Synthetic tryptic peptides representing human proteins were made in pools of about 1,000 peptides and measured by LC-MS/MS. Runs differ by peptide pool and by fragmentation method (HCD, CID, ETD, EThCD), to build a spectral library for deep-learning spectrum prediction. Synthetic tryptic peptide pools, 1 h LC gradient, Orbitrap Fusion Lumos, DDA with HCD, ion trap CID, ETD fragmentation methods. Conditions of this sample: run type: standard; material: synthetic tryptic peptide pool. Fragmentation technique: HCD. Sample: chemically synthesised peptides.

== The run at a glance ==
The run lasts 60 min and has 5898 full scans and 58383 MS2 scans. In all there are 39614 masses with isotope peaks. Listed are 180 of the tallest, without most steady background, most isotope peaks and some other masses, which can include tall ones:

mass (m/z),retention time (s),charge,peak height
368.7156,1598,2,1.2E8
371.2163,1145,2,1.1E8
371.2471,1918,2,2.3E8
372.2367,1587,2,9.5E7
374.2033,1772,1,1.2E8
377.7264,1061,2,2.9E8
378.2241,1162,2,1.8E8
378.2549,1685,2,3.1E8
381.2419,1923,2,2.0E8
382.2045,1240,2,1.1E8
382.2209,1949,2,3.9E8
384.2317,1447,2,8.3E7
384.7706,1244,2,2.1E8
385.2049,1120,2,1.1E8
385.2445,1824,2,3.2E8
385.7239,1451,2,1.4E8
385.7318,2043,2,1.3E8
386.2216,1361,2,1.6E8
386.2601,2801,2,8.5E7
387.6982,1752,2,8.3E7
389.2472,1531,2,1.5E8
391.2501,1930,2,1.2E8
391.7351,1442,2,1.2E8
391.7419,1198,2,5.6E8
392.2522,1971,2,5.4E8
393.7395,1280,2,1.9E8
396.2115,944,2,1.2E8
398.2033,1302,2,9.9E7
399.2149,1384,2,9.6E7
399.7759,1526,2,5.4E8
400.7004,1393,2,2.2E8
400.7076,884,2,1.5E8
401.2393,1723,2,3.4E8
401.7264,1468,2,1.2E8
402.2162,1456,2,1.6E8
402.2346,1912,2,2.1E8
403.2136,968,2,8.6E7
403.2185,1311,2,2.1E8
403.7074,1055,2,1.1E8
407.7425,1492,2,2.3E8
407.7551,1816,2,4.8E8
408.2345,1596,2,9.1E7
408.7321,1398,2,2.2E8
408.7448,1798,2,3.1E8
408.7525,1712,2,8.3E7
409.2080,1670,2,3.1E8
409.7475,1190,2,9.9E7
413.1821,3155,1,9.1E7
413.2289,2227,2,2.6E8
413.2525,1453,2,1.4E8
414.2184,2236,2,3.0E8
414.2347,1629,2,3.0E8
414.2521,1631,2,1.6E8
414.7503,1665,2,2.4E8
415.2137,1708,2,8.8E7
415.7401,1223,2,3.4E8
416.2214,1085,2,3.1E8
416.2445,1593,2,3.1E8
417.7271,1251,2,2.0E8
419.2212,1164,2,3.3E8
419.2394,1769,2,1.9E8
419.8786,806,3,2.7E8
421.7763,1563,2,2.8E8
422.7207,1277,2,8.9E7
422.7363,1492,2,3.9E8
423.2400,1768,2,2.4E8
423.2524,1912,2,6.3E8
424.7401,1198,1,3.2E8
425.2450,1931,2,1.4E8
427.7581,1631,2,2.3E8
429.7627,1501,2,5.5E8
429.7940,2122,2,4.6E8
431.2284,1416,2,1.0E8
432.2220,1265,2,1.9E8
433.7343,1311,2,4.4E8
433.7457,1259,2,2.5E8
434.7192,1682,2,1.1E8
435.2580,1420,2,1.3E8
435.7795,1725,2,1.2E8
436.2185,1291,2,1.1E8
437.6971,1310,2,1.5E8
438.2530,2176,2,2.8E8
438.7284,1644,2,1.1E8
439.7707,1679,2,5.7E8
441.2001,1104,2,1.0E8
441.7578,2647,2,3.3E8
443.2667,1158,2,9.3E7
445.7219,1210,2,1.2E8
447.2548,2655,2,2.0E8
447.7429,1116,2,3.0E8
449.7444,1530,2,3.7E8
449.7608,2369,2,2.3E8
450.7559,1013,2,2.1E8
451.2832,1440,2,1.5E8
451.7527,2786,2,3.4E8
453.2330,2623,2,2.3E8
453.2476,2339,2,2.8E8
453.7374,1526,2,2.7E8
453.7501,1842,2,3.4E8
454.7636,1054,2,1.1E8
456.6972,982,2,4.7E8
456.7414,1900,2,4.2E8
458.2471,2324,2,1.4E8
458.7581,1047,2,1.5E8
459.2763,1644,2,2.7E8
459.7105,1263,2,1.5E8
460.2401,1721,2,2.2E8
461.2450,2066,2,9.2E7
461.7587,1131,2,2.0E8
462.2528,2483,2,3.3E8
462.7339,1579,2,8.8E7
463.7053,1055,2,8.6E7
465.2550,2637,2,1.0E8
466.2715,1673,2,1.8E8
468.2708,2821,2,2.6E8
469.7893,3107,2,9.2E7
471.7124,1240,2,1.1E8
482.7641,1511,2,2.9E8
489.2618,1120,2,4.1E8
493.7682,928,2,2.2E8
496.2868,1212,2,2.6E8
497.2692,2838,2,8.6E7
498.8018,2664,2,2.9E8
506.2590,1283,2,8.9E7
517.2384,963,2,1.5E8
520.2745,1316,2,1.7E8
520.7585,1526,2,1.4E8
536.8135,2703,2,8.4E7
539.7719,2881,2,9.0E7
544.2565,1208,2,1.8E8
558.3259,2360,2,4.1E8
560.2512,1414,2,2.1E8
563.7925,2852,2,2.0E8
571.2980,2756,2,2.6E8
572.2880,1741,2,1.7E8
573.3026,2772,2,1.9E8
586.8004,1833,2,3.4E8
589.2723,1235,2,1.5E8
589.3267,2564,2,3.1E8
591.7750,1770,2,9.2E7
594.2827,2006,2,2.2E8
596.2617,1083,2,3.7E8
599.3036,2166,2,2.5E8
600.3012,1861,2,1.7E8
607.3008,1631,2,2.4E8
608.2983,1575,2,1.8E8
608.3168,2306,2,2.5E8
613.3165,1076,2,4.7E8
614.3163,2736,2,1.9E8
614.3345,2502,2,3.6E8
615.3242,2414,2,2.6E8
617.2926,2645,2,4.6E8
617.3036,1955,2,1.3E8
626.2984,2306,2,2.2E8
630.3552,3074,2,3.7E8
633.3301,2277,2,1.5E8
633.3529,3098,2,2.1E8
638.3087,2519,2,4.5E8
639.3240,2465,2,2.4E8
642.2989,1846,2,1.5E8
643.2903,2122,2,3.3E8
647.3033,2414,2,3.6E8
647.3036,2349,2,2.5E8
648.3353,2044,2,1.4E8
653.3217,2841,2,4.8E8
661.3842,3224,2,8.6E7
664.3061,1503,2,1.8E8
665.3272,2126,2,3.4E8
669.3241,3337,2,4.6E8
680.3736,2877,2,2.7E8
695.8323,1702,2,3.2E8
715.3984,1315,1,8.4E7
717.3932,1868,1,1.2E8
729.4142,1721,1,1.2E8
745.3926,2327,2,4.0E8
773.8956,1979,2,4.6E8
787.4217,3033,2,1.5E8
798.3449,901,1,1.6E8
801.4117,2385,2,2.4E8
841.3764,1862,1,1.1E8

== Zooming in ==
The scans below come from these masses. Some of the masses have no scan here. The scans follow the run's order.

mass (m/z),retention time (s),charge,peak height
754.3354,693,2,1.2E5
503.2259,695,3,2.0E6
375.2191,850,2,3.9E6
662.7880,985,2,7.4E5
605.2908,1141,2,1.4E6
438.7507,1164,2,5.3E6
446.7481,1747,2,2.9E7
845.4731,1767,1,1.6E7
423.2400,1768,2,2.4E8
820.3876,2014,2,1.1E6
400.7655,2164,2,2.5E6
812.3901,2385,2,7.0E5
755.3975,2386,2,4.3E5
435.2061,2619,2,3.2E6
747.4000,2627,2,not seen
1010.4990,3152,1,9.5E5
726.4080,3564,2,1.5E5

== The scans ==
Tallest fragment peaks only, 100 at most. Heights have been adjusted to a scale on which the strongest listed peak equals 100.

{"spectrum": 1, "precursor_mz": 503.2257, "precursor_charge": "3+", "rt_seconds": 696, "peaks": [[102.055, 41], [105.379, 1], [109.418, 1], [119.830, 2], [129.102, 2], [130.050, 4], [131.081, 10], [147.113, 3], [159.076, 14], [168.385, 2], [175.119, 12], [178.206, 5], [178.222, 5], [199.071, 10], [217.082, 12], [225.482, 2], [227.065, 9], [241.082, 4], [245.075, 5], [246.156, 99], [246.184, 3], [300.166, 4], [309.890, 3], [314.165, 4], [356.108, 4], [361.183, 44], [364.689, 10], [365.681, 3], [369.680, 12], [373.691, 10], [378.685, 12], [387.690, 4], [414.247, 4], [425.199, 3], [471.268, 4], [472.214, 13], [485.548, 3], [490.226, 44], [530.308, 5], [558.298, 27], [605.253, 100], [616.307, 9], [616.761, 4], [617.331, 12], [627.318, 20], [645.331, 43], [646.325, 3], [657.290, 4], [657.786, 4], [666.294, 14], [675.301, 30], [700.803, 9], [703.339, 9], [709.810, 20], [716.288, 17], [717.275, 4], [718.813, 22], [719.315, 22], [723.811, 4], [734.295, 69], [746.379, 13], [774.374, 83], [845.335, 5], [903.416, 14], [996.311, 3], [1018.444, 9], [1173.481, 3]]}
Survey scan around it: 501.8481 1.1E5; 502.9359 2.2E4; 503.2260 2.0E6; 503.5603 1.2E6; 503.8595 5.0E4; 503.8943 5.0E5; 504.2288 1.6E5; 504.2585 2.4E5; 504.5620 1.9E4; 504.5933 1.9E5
Candidate sequences:
  ASVRGSSEEDEDAR: secure, 99%
What each peak is:
| m/z | ion |
|---|---|
| 102.055 | immonium E |
| 131.081 | a2 |
| 159.076 | b2 |
| 175.119 | y1 |
| 199.071 | internal SE-H2O |
| 217.082 | internal SE |
| 227.065 | internal ED-H2O |
| 245.075 | internal ED |
| 246.156 | y2 |
| 314.165 | b7-H2O^2+ |
| 361.183 | y3 |
| 378.685 | b8-H2O^2+ |
| 387.690 | b8^2+ |
| 414.247 | b4 |
| 471.268 | b5 |
| 472.214 | y4-H2O |
| 490.226 | y4 |
| 530.308 | a6 |
| 558.298 | b6 |
| 605.253 | y5 |
| 616.761 | y11-H2O^2+ |
| 627.318 | b7-H2O |
| 645.331 | b7 |
| 666.294 | y12-H2O^2+ |
| 675.301 | y12^2+ |
| 709.810 | y13-H2O^2+ |
| 716.288 | y6-H2O |
| 717.275 | y6-NH3 |
| 718.813 | y13^2+ |
| 719.315 | y13^2+ isotope |
| 734.295 | y6 |
| 746.379 | a8 |
| 774.374 | b8 |
| 903.416 | b9 |
| 1018.444 | b10 |

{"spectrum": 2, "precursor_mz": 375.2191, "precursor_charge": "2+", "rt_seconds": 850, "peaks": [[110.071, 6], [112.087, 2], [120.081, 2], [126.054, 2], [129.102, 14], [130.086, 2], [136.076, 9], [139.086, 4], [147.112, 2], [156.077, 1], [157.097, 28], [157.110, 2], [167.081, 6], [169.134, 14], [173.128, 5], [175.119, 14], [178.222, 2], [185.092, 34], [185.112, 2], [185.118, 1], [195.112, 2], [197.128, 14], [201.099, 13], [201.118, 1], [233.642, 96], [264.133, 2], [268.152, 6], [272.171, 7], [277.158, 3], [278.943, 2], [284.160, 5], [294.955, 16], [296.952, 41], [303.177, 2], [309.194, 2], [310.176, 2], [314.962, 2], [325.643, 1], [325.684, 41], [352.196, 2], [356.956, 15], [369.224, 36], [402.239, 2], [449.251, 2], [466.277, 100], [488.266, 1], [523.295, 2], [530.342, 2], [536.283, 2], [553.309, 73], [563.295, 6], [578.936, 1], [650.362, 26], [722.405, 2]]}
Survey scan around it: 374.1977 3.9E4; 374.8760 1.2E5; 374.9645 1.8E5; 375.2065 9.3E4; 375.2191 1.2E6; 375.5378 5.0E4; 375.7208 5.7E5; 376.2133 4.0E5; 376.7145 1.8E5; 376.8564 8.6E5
Candidate sequences:
  VPSPPPR: probable, 90%
What each peak is:
| m/z | ion |
|---|---|
| 112.087 | immonium R-NH3 |
| 157.097 | internal PS-CO |
| 157.110 | y1-H2O |
| 167.081 | internal PS-H2O |
| 169.134 | a2 |
| 175.119 | y1 |
| 185.092 | internal PS |
| 195.112 | internal PP |
| 197.128 | b2 |
| 233.642 | y4^2+ |
| 268.152 | y5-H2O^2+ |
| 272.171 | y2 |
| 277.158 | y5^2+ |
| 284.160 | b3 |
| 325.684 | y6^2+ |
| 352.196 | y3-NH3 |
| 369.224 | y3 |
| 449.251 | y4-NH3 |
| 466.277 | y4 |
| 536.283 | y5-NH3 |
| 553.309 | y5 |
| 650.362 | y6 |

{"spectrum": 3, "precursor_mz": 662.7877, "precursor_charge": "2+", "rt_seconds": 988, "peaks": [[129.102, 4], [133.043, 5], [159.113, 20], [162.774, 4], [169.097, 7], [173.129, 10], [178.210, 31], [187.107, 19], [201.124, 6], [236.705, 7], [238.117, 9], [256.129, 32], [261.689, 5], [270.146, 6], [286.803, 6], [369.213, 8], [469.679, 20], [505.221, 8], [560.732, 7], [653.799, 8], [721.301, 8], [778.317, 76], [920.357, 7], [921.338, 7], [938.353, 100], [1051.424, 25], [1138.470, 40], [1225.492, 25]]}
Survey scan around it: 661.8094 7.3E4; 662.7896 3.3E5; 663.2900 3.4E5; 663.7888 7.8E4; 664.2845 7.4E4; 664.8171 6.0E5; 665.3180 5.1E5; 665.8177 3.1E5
Candidate sequences:
  VSSLC(cam)GTDNEDK: secure, 99%
What each peak is:
| m/z | ion |
|---|---|
| 129.102 | y1-H2O |
| 133.043 | immonium C(cam) |
| 159.113 | a2 |
| 169.097 | b2-H2O |
| 173.129 | internal SL-CO |
| 187.107 | b2 |
| 201.124 | internal SL |
| 256.129 | b3-H2O |
| 369.213 | b4-H2O |
| 469.679 | y8^2+ |
| 505.221 | y4 |
| 560.732 | y10-H2O^2+ |
| 721.301 | y6 |
| 778.317 | y7 |
| 920.357 | y8-H2O |
| 921.338 | y8-NH3 |
| 938.353 | y8 |
| 1051.424 | y9 |
| 1138.470 | y10 |
| 1225.492 | y11 |

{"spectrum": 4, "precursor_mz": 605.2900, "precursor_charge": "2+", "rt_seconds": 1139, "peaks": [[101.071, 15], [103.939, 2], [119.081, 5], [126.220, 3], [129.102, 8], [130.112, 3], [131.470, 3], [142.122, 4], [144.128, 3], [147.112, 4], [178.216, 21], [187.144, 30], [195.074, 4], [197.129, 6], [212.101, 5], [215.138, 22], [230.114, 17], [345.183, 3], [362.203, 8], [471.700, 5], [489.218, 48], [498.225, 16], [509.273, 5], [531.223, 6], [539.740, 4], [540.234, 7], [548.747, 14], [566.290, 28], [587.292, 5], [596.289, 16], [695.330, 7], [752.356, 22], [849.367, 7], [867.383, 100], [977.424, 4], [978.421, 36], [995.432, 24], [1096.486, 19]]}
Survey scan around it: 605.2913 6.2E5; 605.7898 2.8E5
Candidate sequences:
  ITQN(deam)GEGFNTK: secure, 99%
What each peak is:
| m/z | ion |
|---|---|
| 101.071 | immonium Q |
| 129.102 | y1-H2O |
| 147.112 | y1 |
| 187.144 | a2 |
| 197.129 | b2-H2O |
| 212.101 | internal TQ-H2O |
| 215.138 | b2 |
| 230.114 | internal TQ |
| 362.203 | y3 |
| 489.218 | y9-H2O^2+ |
| 498.225 | y9^2+ |
| 509.273 | y4 |
| 539.740 | y10-H2O^2+ |
| 540.234 | y10-NH3^2+ |
| 548.747 | y10^2+ |
| 566.290 | y5 |
| 596.289 | prec-H2O^2+ |
| 695.330 | y6 |
| 752.356 | y7 |
| 849.367 | y8-H2O |
| 867.383 | y8 |
| 977.424 | y9-H2O |
| 978.421 | y9-NH3 |
| 995.432 | y9 |
| 1096.486 | y10 |

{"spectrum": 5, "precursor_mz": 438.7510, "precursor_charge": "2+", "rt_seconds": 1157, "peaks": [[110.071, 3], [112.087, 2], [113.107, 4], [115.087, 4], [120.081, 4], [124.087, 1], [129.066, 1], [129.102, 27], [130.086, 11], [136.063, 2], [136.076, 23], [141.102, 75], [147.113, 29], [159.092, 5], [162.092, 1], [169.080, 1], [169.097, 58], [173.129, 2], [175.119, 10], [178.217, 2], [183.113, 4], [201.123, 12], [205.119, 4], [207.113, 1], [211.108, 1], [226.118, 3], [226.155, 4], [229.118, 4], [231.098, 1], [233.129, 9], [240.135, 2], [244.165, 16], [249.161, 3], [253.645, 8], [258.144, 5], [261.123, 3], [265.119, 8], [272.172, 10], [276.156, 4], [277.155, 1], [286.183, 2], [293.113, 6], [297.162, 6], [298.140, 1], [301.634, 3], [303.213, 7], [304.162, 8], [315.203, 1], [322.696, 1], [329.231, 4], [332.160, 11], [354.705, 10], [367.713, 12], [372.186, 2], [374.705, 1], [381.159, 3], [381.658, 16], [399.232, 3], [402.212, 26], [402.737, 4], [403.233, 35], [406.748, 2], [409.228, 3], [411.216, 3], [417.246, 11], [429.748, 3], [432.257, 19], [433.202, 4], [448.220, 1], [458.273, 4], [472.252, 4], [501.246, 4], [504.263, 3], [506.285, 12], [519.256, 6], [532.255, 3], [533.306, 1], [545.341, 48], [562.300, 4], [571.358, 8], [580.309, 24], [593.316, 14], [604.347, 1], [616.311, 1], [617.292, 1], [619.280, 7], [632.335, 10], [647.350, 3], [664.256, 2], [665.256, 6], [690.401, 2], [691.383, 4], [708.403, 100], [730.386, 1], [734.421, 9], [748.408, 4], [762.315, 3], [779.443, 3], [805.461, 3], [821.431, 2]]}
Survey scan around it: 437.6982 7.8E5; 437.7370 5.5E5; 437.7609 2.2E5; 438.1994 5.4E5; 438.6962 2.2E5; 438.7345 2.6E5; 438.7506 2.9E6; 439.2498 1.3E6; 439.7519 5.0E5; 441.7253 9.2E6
Candidate sequences:
  (+26)-AAYLERK: uncertain, 60%
What each peak is:
| m/z | ion |
|---|---|
| 112.087 | immonium R-NH3 |
| 129.102 | y1-H2O |
| 130.086 | y1-NH3 |
| 136.076 | immonium Y |
| 141.102 | a2 |
| 147.113 | y1 |
| 169.097 | b2 |
| 249.161 | internal YL-CO |
| 277.155 | internal YL |
| 303.213 | y2 |
| 304.162 | a3 |
| 332.160 | b3 |
| 354.705 | y5^2+ |
| 399.232 | internal LER |
| 429.748 | prec-H2O^2+ |
| 432.257 | y3 |
| 545.341 | y4 |
| 562.300 | internal YLER |
| 691.383 | y5-NH3 |
| 708.403 | y5 |
| 730.386 | b6 |
| 779.443 | y6 |

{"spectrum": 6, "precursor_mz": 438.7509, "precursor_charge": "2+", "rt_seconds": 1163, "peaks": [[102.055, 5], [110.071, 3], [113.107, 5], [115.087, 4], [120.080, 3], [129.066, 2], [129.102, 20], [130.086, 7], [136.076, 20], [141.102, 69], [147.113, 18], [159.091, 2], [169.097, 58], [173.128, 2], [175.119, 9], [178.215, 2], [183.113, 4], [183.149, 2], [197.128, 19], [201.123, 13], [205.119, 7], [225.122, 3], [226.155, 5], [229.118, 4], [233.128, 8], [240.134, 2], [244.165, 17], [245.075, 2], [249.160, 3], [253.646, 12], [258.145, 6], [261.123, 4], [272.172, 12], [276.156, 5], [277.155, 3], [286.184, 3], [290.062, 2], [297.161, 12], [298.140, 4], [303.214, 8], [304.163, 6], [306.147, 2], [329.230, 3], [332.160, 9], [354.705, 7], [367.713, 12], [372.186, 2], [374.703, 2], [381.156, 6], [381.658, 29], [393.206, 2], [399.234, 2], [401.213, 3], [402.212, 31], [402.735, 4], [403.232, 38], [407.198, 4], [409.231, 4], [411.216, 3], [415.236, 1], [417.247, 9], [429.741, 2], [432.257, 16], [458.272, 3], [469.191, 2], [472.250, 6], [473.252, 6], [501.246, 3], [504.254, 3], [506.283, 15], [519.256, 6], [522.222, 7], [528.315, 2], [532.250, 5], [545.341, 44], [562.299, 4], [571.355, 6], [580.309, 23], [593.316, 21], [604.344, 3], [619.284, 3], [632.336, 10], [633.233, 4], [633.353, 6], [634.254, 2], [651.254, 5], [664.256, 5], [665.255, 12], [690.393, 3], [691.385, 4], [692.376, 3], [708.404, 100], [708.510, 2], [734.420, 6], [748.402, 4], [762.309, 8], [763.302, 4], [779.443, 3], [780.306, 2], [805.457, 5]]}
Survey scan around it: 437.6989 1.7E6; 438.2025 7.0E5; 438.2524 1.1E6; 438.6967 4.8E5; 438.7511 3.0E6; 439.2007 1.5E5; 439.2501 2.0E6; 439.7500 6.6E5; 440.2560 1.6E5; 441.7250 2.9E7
Candidate sequences:
  (+26)-AAYLERK: uncertain, 45%
What each peak is:
| m/z | ion |
|---|---|
| 102.055 | immonium E |
| 129.102 | y1-H2O |
| 130.086 | y1-NH3 |
| 136.076 | immonium Y |
| 141.102 | a2 |
| 147.113 | y1 |
| 169.097 | b2 |
| 249.160 | internal YL-CO |
| 277.155 | internal YL |
| 286.184 | y2-NH3 |
| 303.214 | y2 |
| 304.163 | a3 |
| 332.160 | b3 |
| 354.705 | y5^2+ |
| 399.234 | internal LER |
| 429.741 | prec-H2O^2+ |
| 432.257 | y3 |
| 528.315 | y4-NH3 |
| 545.341 | y4 |
| 562.299 | internal YLER |
| 690.393 | y5-H2O |
| 708.404 | y5 |
| 779.443 | y6 |

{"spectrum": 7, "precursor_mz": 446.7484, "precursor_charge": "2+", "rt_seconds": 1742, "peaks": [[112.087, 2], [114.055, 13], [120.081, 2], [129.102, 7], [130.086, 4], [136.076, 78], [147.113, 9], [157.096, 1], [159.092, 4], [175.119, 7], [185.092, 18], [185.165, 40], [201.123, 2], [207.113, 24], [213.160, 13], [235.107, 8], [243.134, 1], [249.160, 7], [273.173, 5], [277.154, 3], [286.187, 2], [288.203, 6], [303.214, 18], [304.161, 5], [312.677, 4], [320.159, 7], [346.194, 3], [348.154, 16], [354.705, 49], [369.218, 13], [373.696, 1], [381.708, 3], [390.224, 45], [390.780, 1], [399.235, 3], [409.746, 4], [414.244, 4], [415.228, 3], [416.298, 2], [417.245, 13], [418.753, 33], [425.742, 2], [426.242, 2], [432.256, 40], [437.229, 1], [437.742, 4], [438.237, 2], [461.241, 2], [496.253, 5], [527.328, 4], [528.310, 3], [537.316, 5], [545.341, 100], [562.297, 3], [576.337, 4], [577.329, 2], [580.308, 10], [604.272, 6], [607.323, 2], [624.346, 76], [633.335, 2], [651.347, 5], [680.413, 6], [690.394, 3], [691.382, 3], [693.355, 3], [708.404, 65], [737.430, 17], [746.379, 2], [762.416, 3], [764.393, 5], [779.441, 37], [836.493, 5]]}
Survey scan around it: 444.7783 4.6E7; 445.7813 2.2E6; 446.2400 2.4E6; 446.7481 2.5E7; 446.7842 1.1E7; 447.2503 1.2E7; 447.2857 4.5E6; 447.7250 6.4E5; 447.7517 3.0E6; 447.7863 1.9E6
Candidate sequences:
  (ac)-AAYLERK: probable, 85%
What each peak is:
| m/z | ion |
|---|---|
| 112.087 | immonium R-NH3 |
| 114.055 | b1 |
| 129.102 | y1-H2O |
| 130.086 | y1-NH3 |
| 136.076 | immonium Y |
| 147.113 | y1 |
| 157.096 | a2 |
| 185.092 | b2 |
| 207.113 | internal AY-CO |
| 235.107 | internal AY |
| 243.134 | internal LE |
| 249.160 | internal YL-CO |
| 273.173 | y4^2+ |
| 277.154 | internal YL |
| 286.187 | y2-NH3 |
| 303.214 | y2 |
| 320.159 | a3 |
| 346.194 | y5-NH3^2+ |
| 348.154 | b3 |
| 354.705 | y5^2+ |
| 373.696 | b6^2+ |
| 381.708 | y6-NH3^2+ |
| 390.224 | y6^2+ |
| 399.235 | internal LER |
| 414.244 | y3-H2O |
| 415.228 | y3-NH3 |
| 432.256 | y3 |
| 437.742 | prec-H2O^2+ |
| 438.237 | prec-NH3^2+ |
| 461.241 | b4 |
| 527.328 | y4-H2O |
| 528.310 | y4-NH3 |
| 545.341 | y4 |
| 562.297 | internal YLER |
| 690.394 | y5-H2O |
| 691.382 | y5-NH3 |
| 708.404 | y5 |
| 746.379 | b6 |
| 762.416 | y6-NH3 |
| 779.441 | y6 |

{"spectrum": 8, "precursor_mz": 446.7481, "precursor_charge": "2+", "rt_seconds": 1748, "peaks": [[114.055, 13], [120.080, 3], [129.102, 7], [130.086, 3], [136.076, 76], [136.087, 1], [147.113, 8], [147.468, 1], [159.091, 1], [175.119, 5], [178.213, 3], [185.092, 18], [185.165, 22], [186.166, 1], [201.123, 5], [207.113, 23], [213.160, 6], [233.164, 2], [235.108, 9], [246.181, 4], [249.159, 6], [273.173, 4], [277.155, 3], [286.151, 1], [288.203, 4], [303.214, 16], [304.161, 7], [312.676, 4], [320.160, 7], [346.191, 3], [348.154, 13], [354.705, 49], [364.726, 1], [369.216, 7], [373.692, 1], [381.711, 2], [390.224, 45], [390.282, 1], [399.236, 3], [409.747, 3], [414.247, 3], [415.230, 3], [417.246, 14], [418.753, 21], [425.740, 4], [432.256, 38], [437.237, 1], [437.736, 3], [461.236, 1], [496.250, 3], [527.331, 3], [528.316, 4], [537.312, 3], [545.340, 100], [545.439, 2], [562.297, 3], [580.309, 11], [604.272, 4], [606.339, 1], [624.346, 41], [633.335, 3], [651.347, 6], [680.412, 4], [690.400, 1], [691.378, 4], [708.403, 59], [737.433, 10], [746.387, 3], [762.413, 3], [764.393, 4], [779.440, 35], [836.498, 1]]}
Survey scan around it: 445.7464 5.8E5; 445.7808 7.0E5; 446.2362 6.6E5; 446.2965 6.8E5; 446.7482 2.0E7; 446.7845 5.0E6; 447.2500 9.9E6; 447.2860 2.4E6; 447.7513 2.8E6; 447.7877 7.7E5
Same precursor as scan 7 and at about the same time. Recurring here: that scan's y2, y3, y4, y4^2+, y5, y5^2+, y6 and y6^2+.
Candidate sequences:
  (ac)-AAYLERK: probable, 90%
What each peak is:
| m/z | ion |
|---|---|
| 114.055 | b1 |
| 129.102 | y1-H2O |
| 130.086 | y1-NH3 |
| 136.076 | immonium Y |
| 147.113 | y1 |
| 185.092 | b2 |
| 207.113 | internal AY-CO |
| 235.108 | internal AY |
| 249.159 | internal YL-CO |
| 273.173 | y4^2+ |
| 277.155 | internal YL |
| 286.151 | internal ER |
| 303.214 | y2 |
| 320.160 | a3 |
| 346.191 | y5-NH3^2+ |
| 348.154 | b3 |
| 354.705 | y5^2+ |
| 373.692 | b6^2+ |
| 381.711 | y6-NH3^2+ |
| 390.224 | y6^2+ |
| 399.236 | internal LER |
| 414.247 | y3-H2O |
| 415.230 | y3-NH3 |
| 432.256 | y3 |
| 461.236 | b4 |
| 527.331 | y4-H2O |
| 528.316 | y4-NH3 |
| 545.340 | y4 |
| 562.297 | internal YLER |
| 691.378 | y5-NH3 |
| 708.403 | y5 |
| 746.387 | b6 |
| 762.413 | y6-NH3 |
| 779.440 | y6 |

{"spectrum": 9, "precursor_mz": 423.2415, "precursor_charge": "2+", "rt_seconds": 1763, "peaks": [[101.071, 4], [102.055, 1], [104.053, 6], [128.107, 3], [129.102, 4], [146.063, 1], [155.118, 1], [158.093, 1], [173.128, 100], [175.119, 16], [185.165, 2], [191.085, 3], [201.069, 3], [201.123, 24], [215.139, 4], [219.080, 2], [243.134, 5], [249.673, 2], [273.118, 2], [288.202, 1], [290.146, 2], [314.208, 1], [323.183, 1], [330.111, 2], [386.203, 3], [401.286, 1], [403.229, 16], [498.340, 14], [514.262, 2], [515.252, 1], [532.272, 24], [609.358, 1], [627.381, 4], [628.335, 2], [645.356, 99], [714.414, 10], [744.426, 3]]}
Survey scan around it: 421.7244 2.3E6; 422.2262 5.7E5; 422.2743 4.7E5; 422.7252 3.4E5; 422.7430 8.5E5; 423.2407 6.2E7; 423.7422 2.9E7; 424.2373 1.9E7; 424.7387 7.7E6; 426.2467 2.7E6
Candidate sequences:
  TVLELDR: probable, 95%
What each peak is:
| m/z | ion |
|---|---|
| 102.055 | immonium E |
| 158.093 | y1-NH3 |
| 173.128 | a2 |
| 175.119 | y1 |
| 201.123 | b2 |
| 215.139 | internal LE-CO |
| 243.134 | internal LE |
| 273.118 | y2-NH3 |
| 290.146 | y2 |
| 314.208 | b3 |
| 323.183 | y5^2+ |
| 386.203 | y3-NH3 |
| 403.229 | y3 |
| 514.262 | y4-H2O |
| 532.272 | y4 |
| 628.335 | y5-NH3 |
| 645.356 | y5 |
| 744.426 | y6 |

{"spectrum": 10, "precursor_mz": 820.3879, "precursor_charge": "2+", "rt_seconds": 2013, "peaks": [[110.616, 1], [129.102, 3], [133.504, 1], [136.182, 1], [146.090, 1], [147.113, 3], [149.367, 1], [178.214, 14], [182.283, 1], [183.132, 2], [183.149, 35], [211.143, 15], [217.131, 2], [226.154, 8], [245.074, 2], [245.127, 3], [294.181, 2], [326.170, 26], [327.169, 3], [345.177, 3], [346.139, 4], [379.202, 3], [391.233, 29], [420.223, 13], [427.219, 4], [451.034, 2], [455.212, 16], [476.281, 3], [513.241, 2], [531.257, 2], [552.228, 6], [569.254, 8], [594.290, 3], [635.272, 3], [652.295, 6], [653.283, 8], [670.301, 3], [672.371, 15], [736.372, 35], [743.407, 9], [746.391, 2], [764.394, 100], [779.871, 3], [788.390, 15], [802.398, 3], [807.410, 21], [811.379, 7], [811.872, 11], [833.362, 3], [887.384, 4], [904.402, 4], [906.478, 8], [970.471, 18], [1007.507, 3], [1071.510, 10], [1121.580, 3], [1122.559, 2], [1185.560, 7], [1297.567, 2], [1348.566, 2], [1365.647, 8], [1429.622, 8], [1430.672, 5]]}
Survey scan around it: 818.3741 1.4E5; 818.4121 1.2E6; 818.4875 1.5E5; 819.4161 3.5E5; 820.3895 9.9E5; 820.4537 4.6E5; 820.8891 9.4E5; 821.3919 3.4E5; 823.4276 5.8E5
Candidate sequences:
  PLDENTYAPTM(ox)PFK: secure, 98%
What each peak is:
| m/z | ion |
|---|---|
| 129.102 | y1-H2O |
| 147.113 | y1 |
| 183.149 | a2 |
| 211.143 | b2 |
| 217.131 | internal PF-CO |
| 245.074 | internal DE |
| 245.127 | internal PF |
| 294.181 | y2 |
| 326.170 | b3 |
| 346.139 | internal PTM(ox) |
| 391.233 | y3 |
| 427.219 | a4 |
| 455.212 | b4 |
| 552.228 | b5-NH3 |
| 569.254 | b5 |
| 652.295 | b6-H2O |
| 653.283 | b6-NH3 |
| 670.301 | b6 |
| 672.371 | y6-CH4SO |
| 736.372 | y6 |
| 743.407 | y7-CH4SO |
| 788.390 | prec-CH4SO^2+ |
| 807.410 | y7 |
| 811.379 | prec-H2O^2+ |
| 811.872 | prec-NH3^2+ |
| 833.362 | b7 |
| 887.384 | b8-NH3 |
| 904.402 | b8 |
| 970.471 | y8 |
| 1071.510 | y9 |
| 1185.560 | y10 |
| 1297.567 | y11-NH3 |
| 1429.622 | y12 |

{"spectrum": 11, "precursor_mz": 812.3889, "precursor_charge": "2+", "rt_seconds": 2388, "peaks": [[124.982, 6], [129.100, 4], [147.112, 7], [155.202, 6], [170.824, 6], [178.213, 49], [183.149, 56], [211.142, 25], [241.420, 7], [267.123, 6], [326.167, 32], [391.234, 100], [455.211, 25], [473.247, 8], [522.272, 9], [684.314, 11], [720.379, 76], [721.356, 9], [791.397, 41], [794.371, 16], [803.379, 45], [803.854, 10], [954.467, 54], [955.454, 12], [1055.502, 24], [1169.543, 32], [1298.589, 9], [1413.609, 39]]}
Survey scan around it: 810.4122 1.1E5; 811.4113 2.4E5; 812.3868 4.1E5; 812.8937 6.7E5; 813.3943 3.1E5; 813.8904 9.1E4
Compared with scan 10, the neutral mass is about 16.00 Da lighter. The peaks in common include scan 10's b2, b3, b4, y1 and y3. Shifted by that mass: that scan's y6 to 720.379, y7 to 791.397, y8 to 954.467, y9 to 1055.502, y10 to 1169.543.
Candidate sequences:
  PLDENTYAPTMPFK: secure, 99%
What each peak is:
| m/z | ion |
|---|---|
| 129.100 | y1-H2O |
| 147.112 | y1 |
| 183.149 | a2 |
| 211.142 | b2 |
| 326.167 | b3 |
| 391.234 | y3 |
| 455.211 | b4 |
| 522.272 | y4 |
| 720.379 | y6 |
| 791.397 | y7 |
| 803.379 | prec-H2O^2+ |
| 803.854 | prec-NH3^2+ |
| 954.467 | y8 |
| 1055.502 | y9 |
| 1169.543 | y10 |
| 1298.589 | y11 |
| 1413.609 | y12 |

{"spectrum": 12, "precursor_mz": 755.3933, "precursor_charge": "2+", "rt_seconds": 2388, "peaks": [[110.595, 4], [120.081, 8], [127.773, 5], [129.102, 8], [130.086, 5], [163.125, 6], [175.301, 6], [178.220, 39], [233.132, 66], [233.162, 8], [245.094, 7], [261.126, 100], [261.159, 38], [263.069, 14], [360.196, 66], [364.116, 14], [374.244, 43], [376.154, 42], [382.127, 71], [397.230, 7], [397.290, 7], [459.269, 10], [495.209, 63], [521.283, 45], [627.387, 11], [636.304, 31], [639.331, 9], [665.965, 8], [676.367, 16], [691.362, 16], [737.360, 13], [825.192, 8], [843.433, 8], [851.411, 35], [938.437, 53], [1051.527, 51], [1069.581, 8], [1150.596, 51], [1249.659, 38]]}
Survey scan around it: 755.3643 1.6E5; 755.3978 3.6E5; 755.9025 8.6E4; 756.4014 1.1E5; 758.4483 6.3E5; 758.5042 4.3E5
Candidate sequences:
  M(ox)IVVLSPDYVTEK: probable, 90%
What each peak is:
| m/z | ion |
|---|---|
| 129.102 | y1-H2O |
| 130.086 | y1-NH3 |
| 233.132 | a2 |
| 261.126 | b2 |
| 360.196 | b3 |
| 459.269 | b4 |
| 639.331 | y5 |
| 851.411 | y7 |
| 938.437 | y8 |
| 1051.527 | y9 |
| 1150.596 | y10 |
| 1249.659 | y11 |

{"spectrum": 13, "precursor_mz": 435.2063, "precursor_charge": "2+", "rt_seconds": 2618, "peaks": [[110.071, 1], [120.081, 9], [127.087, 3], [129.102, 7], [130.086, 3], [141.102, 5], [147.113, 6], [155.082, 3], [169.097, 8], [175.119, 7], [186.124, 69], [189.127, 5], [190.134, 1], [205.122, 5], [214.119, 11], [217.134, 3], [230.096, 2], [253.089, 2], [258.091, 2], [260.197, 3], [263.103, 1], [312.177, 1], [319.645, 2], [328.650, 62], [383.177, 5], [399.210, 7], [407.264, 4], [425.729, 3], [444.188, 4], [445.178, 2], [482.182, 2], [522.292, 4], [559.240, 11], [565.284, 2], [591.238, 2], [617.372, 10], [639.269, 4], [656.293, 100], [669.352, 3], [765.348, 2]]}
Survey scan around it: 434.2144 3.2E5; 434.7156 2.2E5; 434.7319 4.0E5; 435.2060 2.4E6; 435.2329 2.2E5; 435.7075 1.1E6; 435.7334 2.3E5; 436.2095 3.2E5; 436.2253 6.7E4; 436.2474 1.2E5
Candidate sequences:
  NVPC(cam)SHR: secure, 99%
What each peak is:
| m/z | ion |
|---|---|
| 110.071 | immonium H |
| 175.119 | y1 |
| 186.124 | a2 |
| 214.119 | b2 |
| 230.096 | internal PC(cam)-CO |
| 258.091 | internal PC(cam) |
| 312.177 | y2 |
| 319.645 | y5-H2O^2+ |
| 328.650 | y5^2+ |
| 399.210 | y3 |
| 444.188 | internal VPC(cam)S |
| 482.182 | internal PC(cam)SH |
| 559.240 | y4 |
| 639.269 | y5-NH3 |
| 656.293 | y5 |

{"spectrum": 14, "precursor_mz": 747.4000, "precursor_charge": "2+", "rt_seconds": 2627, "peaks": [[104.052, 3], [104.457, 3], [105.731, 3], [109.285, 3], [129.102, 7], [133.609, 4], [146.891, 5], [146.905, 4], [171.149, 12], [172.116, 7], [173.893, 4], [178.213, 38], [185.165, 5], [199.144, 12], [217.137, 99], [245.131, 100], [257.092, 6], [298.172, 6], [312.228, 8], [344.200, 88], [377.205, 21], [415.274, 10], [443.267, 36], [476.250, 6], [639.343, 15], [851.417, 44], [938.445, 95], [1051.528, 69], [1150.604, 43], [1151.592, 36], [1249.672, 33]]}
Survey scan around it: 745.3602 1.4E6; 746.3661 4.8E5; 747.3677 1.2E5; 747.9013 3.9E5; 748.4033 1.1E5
Relative to scan 12, the neutral mass is about 15.99 Da lighter. The peaks in common include scan 12's y5, y7, y8, y9, y10 and y11. Shifted by that mass: scan 12's b3 to 344.200.
Candidate sequences:
  MIVVLSPDYVTEK: secure, 99%
What each peak is:
| m/z | ion |
|---|---|
| 104.052 | immonium M |
| 129.102 | y1-H2O |
| 171.149 | internal VV-CO |
| 199.144 | internal VV |
| 217.137 | a2 |
| 245.131 | b2 |
| 312.228 | internal IVV |
| 344.200 | b3 |
| 377.205 | y3 |
| 415.274 | a4 |
| 443.267 | b4 |
| 639.343 | y5 |
| 851.417 | y7 |
| 938.445 | y8 |
| 1051.528 | y9 |
| 1150.604 | y10 |
| 1249.672 | y11 |

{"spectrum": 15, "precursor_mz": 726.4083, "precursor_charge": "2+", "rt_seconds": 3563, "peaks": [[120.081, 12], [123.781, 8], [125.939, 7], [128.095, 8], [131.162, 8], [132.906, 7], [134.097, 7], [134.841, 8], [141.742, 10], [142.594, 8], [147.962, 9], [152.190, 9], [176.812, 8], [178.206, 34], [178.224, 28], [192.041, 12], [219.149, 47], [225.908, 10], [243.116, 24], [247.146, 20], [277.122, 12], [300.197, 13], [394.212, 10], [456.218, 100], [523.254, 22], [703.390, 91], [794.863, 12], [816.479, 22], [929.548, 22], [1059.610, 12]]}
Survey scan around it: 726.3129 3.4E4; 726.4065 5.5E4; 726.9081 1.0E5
Candidate sequences:
  FVFEIIPVFGQR: probable, 85%
What each peak is:
| m/z | ion |
|---|---|
| 120.081 | immonium F |
| 219.149 | a2 |
| 247.146 | b2 |
| 394.212 | b3 |
| 523.254 | b4 |
| 703.390 | y6 |
| 816.479 | y7 |
| 929.548 | y8 |

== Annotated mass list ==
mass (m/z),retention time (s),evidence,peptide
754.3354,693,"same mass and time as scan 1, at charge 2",ASVRGSSEEDEDAR
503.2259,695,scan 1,ASVRGSSEEDEDAR
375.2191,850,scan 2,VPSPPPR
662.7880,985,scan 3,VSSLC(cam)GTDNEDK
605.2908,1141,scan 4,ITQN(deam)GEGFNTK
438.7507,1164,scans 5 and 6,(+26)-AAYLERK (uncertain)
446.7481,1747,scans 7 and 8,(ac)-AAYLERK
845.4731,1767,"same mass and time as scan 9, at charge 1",TVLELDR
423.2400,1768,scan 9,TVLELDR
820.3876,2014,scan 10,PLDENTYAPTM(ox)PFK
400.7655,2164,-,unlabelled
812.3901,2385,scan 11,PLDENTYAPTMPFK
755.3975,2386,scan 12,M(ox)IVVLSPDYVTEK
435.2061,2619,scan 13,NVPC(cam)SHR
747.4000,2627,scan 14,MIVVLSPDYVTEK
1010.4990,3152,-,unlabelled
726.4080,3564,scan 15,FVFEIIPVFGQR